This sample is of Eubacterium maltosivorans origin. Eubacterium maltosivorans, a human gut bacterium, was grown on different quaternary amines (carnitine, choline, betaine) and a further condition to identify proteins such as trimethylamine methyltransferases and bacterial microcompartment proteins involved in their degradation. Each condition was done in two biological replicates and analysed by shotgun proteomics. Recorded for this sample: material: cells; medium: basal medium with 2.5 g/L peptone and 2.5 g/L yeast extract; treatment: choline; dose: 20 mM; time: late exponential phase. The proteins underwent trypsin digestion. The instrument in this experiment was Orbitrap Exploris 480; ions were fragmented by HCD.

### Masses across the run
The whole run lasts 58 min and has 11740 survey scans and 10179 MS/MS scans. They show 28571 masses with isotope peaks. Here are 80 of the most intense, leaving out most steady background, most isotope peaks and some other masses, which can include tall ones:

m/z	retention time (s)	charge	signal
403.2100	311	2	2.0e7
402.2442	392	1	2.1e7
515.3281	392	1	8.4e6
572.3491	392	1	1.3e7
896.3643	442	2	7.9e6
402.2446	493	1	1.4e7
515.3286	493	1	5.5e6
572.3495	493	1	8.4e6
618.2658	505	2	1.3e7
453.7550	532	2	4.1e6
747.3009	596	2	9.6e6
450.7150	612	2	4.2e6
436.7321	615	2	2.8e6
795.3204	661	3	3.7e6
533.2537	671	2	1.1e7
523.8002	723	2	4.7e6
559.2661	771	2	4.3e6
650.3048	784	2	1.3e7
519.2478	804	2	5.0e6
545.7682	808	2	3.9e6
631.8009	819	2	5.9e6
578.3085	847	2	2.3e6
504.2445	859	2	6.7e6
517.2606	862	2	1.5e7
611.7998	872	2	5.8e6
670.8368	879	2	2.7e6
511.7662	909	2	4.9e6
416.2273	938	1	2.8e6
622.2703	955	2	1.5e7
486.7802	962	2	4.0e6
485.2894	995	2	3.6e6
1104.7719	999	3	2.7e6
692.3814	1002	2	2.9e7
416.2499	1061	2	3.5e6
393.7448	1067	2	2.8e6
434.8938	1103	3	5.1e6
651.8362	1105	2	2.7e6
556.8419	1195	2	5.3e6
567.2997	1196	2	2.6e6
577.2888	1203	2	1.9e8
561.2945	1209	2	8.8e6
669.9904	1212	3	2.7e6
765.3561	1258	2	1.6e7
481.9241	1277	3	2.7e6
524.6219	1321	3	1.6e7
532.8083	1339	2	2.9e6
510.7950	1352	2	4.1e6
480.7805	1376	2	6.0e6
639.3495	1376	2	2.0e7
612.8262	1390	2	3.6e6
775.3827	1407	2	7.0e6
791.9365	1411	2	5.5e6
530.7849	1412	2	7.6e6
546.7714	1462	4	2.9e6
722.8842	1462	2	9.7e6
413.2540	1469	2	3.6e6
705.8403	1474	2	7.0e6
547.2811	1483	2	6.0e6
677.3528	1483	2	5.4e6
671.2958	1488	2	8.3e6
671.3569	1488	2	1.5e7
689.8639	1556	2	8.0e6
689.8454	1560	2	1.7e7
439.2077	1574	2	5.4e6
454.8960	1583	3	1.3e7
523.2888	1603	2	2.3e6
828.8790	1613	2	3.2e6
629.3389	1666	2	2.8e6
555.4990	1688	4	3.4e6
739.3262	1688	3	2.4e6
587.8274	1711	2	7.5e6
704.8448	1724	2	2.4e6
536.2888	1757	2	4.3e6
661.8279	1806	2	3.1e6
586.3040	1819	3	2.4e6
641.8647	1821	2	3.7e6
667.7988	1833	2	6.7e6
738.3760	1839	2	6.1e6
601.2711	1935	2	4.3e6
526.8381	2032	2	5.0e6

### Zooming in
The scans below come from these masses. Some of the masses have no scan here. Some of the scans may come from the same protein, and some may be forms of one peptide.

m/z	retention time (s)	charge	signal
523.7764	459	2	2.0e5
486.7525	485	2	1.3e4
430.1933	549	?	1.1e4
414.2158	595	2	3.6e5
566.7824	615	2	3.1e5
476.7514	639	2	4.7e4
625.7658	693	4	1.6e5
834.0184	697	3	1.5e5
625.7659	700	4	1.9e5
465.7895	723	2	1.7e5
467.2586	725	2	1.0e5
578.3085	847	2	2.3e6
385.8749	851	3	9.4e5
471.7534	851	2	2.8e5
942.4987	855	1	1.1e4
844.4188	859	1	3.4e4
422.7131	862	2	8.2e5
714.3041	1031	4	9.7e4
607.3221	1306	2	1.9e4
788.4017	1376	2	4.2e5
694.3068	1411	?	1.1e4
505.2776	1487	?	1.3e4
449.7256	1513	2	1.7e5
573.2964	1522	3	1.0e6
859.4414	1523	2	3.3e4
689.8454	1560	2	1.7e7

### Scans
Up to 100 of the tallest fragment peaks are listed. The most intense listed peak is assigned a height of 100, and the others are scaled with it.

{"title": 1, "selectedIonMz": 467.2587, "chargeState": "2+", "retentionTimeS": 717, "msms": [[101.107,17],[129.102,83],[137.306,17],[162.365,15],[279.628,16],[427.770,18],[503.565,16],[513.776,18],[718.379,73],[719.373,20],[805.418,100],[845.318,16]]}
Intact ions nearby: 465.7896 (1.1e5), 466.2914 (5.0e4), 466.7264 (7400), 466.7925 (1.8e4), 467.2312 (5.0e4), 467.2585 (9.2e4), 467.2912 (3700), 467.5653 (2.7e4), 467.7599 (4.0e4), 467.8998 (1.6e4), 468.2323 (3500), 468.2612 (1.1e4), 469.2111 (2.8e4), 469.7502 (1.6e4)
Ions assigned: {"718.379": "y7", "805.418": "y8 +S", "101.107": "a1"}
Rank 1: KSIGSASQR
Confidence: 90%
Runners-up: none close

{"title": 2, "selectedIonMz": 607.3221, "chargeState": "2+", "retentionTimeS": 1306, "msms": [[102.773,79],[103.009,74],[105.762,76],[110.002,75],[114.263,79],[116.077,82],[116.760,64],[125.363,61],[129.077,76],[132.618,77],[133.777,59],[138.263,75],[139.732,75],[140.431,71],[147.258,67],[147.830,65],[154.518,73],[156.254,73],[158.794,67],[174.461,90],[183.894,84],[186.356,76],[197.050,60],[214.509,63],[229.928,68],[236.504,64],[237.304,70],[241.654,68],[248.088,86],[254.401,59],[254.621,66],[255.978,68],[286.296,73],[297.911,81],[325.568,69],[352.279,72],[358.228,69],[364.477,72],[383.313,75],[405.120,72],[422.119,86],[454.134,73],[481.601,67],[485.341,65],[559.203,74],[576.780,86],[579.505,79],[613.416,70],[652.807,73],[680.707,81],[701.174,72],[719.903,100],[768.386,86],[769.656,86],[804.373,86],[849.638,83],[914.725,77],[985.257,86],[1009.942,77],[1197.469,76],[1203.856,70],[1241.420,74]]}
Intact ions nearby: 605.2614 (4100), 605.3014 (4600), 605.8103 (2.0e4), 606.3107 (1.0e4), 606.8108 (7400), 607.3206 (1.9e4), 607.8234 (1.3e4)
Ions assigned: nothing assigned
Rank 1: no reliable match

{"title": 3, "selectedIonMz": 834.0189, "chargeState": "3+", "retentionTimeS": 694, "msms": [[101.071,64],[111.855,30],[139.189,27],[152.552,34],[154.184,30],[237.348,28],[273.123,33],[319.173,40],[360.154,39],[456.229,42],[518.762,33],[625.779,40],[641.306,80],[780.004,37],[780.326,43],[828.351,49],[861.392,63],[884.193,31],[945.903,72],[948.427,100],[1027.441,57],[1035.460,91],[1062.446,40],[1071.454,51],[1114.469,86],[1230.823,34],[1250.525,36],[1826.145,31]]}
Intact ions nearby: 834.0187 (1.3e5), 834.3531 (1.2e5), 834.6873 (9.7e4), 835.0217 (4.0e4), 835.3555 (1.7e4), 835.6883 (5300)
Ions assigned: {"319.173": "y3 +GSR", "456.229": "y4 +H", "641.306": "y6 +GQ", "861.392": "y8 +GY", "948.427": "y9 +S", "1035.460": "y10 +S", "625.779": "y12²⁺ +SQ", "945.903": "y19²⁺", "1027.441": "y20²⁺ +Y", "1114.469": "y22²⁺ +SS", "273.123": "b3 +SGQ", "360.154": "b4 +S", "1250.525": "b13", "1062.446": "y21-NH3²⁺", "828.351": "precursor-NH3³⁺", "101.071": "Q immonium"}
Rank 1: SGQSSYGQHSSGSSQSSGYGQHGSR
Confidence: 90%
Runners-up: none close
Protein: Filaggrin-2 (FLG2, Q5D862, Homo sapiens), a common contaminant

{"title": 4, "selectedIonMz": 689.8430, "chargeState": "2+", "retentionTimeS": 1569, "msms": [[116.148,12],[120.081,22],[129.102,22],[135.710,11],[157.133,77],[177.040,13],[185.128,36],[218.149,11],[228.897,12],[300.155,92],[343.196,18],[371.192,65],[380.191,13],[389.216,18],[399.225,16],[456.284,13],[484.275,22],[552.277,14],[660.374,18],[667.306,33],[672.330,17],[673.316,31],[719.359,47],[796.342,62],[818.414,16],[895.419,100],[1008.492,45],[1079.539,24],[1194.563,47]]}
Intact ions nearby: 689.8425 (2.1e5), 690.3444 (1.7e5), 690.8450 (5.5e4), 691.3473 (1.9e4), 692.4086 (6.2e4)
Ions assigned: {"389.216": "y3 +NQK", "552.277": "y4 +Y", "667.306": "y5 +D", "796.342": "y6 +E", "895.419": "y7 +V", "1008.492": "y8 +L", "1079.539": "y9 +A", "1194.563": "y10 +D", "185.128": "b2 +AL", "300.155": "b3 +D", "371.192": "b4 +A", "484.275": "b5 +L", "129.102": "y1-H2O", "157.133": "a2", "343.196": "a4", "456.284": "a5", "399.225": "int(DALV)"}
Rank 1: ALDALVEDYNQK
Confidence: 99%
Runners-up: none close
Protein: Glutamate decarboxylase (CPZ25_017700, A0A4P9CDW7)

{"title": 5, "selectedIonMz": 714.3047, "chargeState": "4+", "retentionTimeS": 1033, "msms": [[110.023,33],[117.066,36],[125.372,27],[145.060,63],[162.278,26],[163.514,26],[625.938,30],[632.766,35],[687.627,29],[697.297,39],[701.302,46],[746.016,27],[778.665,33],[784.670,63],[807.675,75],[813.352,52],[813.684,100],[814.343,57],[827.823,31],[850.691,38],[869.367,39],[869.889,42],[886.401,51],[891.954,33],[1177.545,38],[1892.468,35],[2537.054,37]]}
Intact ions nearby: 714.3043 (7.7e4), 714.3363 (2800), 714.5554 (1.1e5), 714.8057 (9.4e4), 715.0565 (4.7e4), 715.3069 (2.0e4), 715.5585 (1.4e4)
Ions assigned: {"886.401": "y9", "869.367": "y19²⁺", "813.352": "y26³⁺", "145.060": "b2 +SG", "117.066": "a2", "813.684": "y26³⁺ iso1"}
Rank 1: SGSGQSSGFGQHGSGSGQSSGFGQHESGSGK
Confidence: 60%
Runners-up: none close
Protein: Filaggrin-2 (FLG2, Q5D862, Homo sapiens), a common contaminant, if the peptide is right

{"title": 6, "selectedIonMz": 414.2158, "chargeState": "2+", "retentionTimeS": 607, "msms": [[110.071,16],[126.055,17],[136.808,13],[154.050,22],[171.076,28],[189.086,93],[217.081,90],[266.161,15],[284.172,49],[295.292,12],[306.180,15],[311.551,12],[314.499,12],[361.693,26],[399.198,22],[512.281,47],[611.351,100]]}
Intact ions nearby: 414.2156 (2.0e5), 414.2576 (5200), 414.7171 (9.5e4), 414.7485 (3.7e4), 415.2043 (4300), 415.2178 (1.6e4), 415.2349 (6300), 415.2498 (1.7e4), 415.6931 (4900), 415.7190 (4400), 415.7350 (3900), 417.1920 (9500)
Ions assigned: {"284.172": "y2 +HK", "399.198": "y3 +D", "512.281": "y4 +L", "611.351": "y5 +V", "306.180": "y5²⁺", "217.081": "b2 +SE", "266.161": "y2-H2O", "361.693": "y6-H2O²⁺", "189.086": "a2", "110.071": "H immonium"}
Rank 1: SEVLDHK
Confidence: 95%
Runners-up: none close
Protein: Thioredoxin (trxA, A0A4P9C9U5)

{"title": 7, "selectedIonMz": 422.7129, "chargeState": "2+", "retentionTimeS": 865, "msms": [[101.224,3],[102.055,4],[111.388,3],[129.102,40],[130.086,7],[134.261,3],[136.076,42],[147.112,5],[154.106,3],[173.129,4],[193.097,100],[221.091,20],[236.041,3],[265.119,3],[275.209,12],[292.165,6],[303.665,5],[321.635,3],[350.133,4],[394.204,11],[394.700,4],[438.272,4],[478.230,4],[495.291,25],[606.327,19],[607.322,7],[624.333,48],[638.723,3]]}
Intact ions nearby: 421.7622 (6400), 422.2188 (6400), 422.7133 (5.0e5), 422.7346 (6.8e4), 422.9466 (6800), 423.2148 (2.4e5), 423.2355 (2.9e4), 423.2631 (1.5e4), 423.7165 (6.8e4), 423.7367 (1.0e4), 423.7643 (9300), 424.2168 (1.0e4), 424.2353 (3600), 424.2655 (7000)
Ions assigned: {"147.112": "y1 +K", "275.209": "y2 +K", "438.272": "y3 +Y", "495.291": "y4 +G", "624.333": "y5 +E", "394.204": "y6²⁺ +Y", "221.091": "b2 +GY", "350.133": "b3 +E", "129.102": "y1-H2O", "130.086": "y1-NH3", "606.327": "y5-H2O", "303.665": "y5-H2O²⁺", "193.097": "a2", "292.165": "int(YK)", "478.230": "int(EGYK)", "102.055": "E immonium", "136.076": "Y immonium"}
Rank 1: GYEGYKK
Confidence: 99%
Runners-up: none close
Protein: Glutamate decarboxylase (CPZ25_017700, A0A4P9CDW7)

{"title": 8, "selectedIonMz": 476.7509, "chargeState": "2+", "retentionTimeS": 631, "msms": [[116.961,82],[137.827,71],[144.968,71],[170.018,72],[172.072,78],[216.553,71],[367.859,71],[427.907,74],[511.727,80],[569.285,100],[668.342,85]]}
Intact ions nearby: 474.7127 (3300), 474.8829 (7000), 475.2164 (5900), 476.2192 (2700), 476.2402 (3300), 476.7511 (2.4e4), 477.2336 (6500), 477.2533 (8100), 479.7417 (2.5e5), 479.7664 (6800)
Ions assigned: {"569.285": "y4", "668.342": "y5 +V", "172.072": "b2 +GN"}
Rank 1: GNLVHQER
Confidence: 90%
Runners-up: none close
Protein: Hsp20/alpha crystallin family protein (CPZ25_011040, A0A4P9CAI0)

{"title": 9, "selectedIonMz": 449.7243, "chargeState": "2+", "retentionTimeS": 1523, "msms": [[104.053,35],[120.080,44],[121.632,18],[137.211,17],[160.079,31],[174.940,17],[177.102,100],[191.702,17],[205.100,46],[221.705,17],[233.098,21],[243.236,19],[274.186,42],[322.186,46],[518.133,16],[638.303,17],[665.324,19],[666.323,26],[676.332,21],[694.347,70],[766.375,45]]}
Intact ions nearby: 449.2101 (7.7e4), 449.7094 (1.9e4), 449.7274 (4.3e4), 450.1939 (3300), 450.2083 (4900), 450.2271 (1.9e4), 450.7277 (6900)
Ions assigned: nothing assigned
Rank 1: no reliable match

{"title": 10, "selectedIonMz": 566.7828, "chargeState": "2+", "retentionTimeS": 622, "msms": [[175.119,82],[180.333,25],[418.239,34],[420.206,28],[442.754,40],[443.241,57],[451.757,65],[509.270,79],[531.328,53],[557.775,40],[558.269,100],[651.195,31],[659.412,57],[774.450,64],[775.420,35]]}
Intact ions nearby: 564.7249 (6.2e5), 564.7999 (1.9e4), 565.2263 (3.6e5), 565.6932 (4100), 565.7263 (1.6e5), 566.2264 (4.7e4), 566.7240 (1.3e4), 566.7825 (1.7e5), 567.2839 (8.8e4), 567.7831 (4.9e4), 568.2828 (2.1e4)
Ions assigned: {"175.119": "y1 +R", "418.239": "y3 +KD", "531.328": "y4 +L", "659.412": "y5 +K", "774.450": "y6 +D", "451.757": "y7²⁺ +Q", "509.270": "y8²⁺ +D", "442.754": "y7-H2O²⁺", "443.241": "y7-NH3²⁺", "557.775": "precursor-H2O²⁺", "558.269": "precursor-NH3²⁺"}
Rank 1: DDQDKLKDR
Confidence: 99%
Runners-up: none close
Protein: Glutamate decarboxylase (CPZ25_017700, A0A4P9CDW7)

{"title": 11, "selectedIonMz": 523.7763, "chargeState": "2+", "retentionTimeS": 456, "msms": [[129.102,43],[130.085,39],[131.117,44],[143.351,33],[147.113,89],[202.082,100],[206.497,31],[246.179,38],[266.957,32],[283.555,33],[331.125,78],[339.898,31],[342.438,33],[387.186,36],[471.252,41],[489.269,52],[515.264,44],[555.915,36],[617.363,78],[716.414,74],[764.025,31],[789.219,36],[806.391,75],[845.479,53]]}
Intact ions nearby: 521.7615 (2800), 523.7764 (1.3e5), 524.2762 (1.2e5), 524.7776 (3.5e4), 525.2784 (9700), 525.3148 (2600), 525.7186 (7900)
Ions assigned: {"147.113": "y1 +K", "246.179": "y2 +V", "489.269": "y4 +NE", "617.363": "y5 +K", "845.479": "y7 +EV", "202.082": "b2 +SN", "331.125": "b3 +E", "129.102": "y1-H2O", "130.085": "y1-NH3", "471.252": "y4-H2O", "515.264": "precursor-NH3²⁺"}
Rank 1: SNEVKNEVK
Confidence: 99%
Runners-up: none close
Protein: V-type ATP synthase alpha chain (atpA, A0A4P9C5I3)

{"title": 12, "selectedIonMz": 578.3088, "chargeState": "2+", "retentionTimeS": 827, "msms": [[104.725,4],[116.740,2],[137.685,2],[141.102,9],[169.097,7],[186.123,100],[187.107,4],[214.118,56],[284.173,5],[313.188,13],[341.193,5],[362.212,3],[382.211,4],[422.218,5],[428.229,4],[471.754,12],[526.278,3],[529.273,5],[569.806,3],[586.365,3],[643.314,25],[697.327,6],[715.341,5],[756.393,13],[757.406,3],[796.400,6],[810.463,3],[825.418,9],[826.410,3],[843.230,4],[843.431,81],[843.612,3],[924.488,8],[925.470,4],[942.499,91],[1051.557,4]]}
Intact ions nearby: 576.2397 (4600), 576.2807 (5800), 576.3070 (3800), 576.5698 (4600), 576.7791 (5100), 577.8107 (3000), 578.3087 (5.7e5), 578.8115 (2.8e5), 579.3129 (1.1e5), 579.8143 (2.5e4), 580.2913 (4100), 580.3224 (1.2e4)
Ions assigned: {"284.173": "y2 +HK", "341.193": "y3 +G", "428.229": "y4 +S", "529.273": "y5 +T", "643.314": "y6 +N", "756.393": "y7 +I", "843.431": "y8 +S", "422.218": "y8²⁺", "942.499": "y9 +V", "471.754": "y9²⁺", "214.118": "b2 +NV", "313.188": "b3 +V", "825.418": "y8-H2O", "826.410": "y8-NH3", "924.488": "y9-H2O", "925.470": "y9-NH3", "382.211": "b4-H2O", "186.123": "a2", "169.097": "int(VS-H2O)", "187.107": "int(VS)"}
Rank 1: NVVSINTSGHK
Confidence: 99%
Runners-up: none close
Protein: Glutamate decarboxylase (CPZ25_017700, A0A4P9CDW7)

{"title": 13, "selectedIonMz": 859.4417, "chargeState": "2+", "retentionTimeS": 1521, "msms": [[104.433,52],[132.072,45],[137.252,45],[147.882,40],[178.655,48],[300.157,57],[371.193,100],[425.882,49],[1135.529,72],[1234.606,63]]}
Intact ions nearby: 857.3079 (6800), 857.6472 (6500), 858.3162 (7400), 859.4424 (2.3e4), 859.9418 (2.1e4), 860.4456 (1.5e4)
Against scan 4, the neutral mass is about 339.20 Da heavier. The peaks in common include scan 4's b3 and b4. Shifted by that mass: scan 4's y6 to 1135.529 (y9 here), y7 to 1234.606 (y10 here).
Ions assigned: {"1135.529": "y9", "1234.606": "y10 +V", "300.157": "b3 +ALD", "371.193": "b4 +A"}
Rank 1: ALDALVEDYNQKNPK
Confidence: 90%
Runners-up: none close
Protein: Glutamate decarboxylase (CPZ25_017700, A0A4P9CDW7)

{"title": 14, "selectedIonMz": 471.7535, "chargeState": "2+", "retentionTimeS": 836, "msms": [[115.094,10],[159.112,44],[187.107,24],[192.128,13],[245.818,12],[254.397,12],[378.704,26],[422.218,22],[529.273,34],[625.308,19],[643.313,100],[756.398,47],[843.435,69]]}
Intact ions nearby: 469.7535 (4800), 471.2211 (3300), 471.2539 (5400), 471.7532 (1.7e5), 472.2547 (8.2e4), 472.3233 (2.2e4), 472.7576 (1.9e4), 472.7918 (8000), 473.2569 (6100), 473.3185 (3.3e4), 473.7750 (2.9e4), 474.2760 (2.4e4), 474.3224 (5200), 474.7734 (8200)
Relative to scan 12, this peptide measures about 213.11 Da lighter. The peaks in common include that scan's y5, y6, y7, y8 and y8²⁺.
Ions assigned: {"529.273": "y5", "643.313": "y6 +N", "756.398": "y7 +I", "378.704": "y7²⁺", "843.435": "y8 +S", "422.218": "y8²⁺", "187.107": "b2 +VS", "625.308": "y6-H2O", "159.112": "a2"}
Rank 1: VSINTSGHK
Confidence: 99%
Runners-up: none close
Protein: Glutamate decarboxylase (CPZ25_017700, A0A4P9CDW7)

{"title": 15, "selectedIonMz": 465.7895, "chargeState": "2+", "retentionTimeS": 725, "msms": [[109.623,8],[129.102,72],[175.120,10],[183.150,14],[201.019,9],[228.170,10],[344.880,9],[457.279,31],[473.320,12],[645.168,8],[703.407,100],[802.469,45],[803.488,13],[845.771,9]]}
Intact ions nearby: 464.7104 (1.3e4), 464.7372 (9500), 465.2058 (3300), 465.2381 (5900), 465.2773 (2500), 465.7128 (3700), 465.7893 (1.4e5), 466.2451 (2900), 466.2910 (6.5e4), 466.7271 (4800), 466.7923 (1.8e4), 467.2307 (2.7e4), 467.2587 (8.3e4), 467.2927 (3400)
Ions assigned: {"175.120": "y1 +R", "473.320": "y4 +AVK", "703.407": "y6 +TE", "802.469": "y7 +V", "228.170": "b2 +KV", "457.279": "precursor-NH3²⁺"}
Rank 1: KVTEAVKR
Confidence: 99%
Runners-up: none close
Protein: Small ribosomal subunit protein bS18 (rpsR, A0A4P9C9Q1)

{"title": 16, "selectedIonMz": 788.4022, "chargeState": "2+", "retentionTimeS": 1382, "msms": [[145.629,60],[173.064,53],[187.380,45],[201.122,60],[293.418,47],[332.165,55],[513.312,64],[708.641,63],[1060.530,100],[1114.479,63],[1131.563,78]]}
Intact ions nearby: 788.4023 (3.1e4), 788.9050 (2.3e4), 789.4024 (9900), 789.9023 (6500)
Ions assigned: {"513.312": "y5", "1060.530": "y10", "1131.563": "y11 +A", "201.122": "b2 +TV", "332.165": "b3 +M"}
Rank 1: TVMIANTSNMPVAAR
Confidence: 90%
Runners-up: none close
Protein: V-type ATP synthase alpha chain (atpA, A0A4P9C5I3)

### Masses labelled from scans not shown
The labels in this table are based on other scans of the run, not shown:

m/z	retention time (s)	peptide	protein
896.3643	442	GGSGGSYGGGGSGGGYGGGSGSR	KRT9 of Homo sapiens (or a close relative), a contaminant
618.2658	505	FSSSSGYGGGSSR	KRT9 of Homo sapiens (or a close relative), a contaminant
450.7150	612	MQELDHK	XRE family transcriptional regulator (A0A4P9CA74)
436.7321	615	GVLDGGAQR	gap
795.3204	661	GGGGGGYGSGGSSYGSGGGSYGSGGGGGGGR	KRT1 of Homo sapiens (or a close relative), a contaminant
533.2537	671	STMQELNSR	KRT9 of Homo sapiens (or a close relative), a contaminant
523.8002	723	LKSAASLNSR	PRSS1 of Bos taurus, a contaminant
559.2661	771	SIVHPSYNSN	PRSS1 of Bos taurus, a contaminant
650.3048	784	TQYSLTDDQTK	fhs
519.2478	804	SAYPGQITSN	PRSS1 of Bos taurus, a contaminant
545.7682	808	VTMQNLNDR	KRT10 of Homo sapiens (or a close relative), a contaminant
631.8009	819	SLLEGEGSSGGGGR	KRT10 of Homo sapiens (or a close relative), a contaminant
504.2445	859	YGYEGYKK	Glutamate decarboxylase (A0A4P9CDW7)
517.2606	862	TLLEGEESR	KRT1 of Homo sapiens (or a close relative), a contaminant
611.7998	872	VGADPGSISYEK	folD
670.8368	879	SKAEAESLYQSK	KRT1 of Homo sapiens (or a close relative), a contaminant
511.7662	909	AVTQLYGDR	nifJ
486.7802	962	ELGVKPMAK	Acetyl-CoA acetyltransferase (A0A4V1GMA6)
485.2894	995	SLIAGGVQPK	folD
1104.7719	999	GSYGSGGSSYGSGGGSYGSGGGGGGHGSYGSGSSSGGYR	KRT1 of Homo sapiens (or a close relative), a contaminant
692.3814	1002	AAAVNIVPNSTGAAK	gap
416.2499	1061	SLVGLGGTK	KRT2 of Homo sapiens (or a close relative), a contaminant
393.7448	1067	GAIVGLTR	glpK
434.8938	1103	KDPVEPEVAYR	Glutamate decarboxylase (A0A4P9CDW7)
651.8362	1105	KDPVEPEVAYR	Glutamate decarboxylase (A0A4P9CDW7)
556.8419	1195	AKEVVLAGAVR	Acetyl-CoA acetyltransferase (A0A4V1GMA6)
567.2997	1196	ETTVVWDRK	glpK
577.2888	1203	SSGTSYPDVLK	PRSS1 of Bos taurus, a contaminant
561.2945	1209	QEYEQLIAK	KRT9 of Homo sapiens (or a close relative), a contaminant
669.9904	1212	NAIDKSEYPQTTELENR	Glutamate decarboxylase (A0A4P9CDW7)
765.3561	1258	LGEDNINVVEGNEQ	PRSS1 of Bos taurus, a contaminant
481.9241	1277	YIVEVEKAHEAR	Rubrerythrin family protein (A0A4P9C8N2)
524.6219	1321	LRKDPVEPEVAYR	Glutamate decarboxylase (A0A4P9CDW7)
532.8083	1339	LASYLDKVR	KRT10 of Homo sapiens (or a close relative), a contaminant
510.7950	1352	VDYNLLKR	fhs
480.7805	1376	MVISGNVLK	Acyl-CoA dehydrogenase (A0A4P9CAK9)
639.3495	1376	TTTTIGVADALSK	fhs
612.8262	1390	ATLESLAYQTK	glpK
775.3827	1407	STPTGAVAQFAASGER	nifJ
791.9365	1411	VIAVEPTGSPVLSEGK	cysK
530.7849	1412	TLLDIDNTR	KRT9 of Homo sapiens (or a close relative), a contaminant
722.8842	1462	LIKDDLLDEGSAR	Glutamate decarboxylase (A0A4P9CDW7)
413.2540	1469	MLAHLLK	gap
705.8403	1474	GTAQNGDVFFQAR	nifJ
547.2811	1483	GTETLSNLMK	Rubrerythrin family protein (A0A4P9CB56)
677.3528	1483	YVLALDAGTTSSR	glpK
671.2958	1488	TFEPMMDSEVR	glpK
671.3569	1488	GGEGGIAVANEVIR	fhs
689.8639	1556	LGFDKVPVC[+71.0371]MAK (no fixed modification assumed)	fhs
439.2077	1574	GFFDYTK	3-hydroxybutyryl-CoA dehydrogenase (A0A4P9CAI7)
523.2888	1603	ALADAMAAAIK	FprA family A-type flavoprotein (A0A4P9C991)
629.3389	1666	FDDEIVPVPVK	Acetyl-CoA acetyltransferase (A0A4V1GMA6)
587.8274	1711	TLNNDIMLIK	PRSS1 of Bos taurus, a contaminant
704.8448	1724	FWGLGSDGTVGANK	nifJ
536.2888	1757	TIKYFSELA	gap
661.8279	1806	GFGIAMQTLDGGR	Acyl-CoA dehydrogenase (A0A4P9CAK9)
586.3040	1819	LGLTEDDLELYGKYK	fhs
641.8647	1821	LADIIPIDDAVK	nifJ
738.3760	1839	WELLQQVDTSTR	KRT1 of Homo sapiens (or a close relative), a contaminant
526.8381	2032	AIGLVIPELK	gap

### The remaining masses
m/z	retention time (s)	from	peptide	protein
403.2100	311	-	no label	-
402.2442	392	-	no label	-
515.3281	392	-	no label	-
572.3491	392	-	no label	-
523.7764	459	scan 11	SNEVKNEVK	atpA
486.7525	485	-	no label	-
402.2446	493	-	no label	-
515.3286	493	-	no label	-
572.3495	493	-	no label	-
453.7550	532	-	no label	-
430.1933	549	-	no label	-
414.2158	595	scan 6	SEVLDHK	trxA
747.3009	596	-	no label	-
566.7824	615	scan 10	DDQDKLKDR	Glutamate decarboxylase (A0A4P9CDW7)
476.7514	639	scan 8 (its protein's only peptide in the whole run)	GNLVHQER	Hsp20/alpha crystallin family protein (A0A4P9CAI0) (rests on one peptide)
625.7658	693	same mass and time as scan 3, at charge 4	SGQSSYGQHSSGSSQSSGYGQHGSR	FLG2 of Homo sapiens, a contaminant
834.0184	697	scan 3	SGQSSYGQHSSGSSQSSGYGQHGSR	FLG2 of Homo sapiens, a contaminant
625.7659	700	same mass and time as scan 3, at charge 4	SGQSSYGQHSSGSSQSSGYGQHGSR	FLG2 of Homo sapiens, a contaminant
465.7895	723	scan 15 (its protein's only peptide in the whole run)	KVTEAVKR	rpsR (rests on one peptide)
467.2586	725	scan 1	KSIGSASQR	-
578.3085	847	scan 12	NVVSINTSGHK	Glutamate decarboxylase (A0A4P9CDW7)
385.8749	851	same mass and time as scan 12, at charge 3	NVVSINTSGHK	Glutamate decarboxylase (A0A4P9CDW7)
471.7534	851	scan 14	VSINTSGHK	Glutamate decarboxylase (A0A4P9CDW7)
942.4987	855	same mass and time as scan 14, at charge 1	VSINTSGHK	Glutamate decarboxylase (A0A4P9CDW7)
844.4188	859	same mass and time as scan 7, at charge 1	GYEGYKK	Glutamate decarboxylase (A0A4P9CDW7)
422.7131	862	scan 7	GYEGYKK	Glutamate decarboxylase (A0A4P9CDW7)
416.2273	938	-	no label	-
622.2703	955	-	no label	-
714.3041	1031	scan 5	SGSGQSSGFGQHGSGSGQSSGFGQHESGSGK (uncertain)	FLG2 of Homo sapiens, a contaminant, if the peptide is right
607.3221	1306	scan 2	no label	-
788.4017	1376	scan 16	TVMIANTSNMPVAAR	atpA
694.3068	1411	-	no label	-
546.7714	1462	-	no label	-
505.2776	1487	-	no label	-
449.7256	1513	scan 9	no label	-
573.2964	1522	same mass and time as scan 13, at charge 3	ALDALVEDYNQKNPK	Glutamate decarboxylase (A0A4P9CDW7)
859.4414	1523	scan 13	ALDALVEDYNQKNPK	Glutamate decarboxylase (A0A4P9CDW7)
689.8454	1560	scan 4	ALDALVEDYNQK	Glutamate decarboxylase (A0A4P9CDW7)
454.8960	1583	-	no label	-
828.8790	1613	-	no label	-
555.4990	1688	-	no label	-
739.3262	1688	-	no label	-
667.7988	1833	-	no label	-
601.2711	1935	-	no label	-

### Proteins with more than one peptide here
- Scans 4, 7, 10, 12, 13 and 14: 6 peptides of Glutamate decarboxylase (CPZ25_017700, A0A4P9CDW7). These scans cover residues 6-14, 225-239, 270-280 and 339-345 of its 472 residues.
- Scans 11 and 16: 2 peptides of V-type ATP synthase alpha chain (atpA, A0A4P9C5I3). These scans cover residues 2-10 and 297-311 of its 595 residues.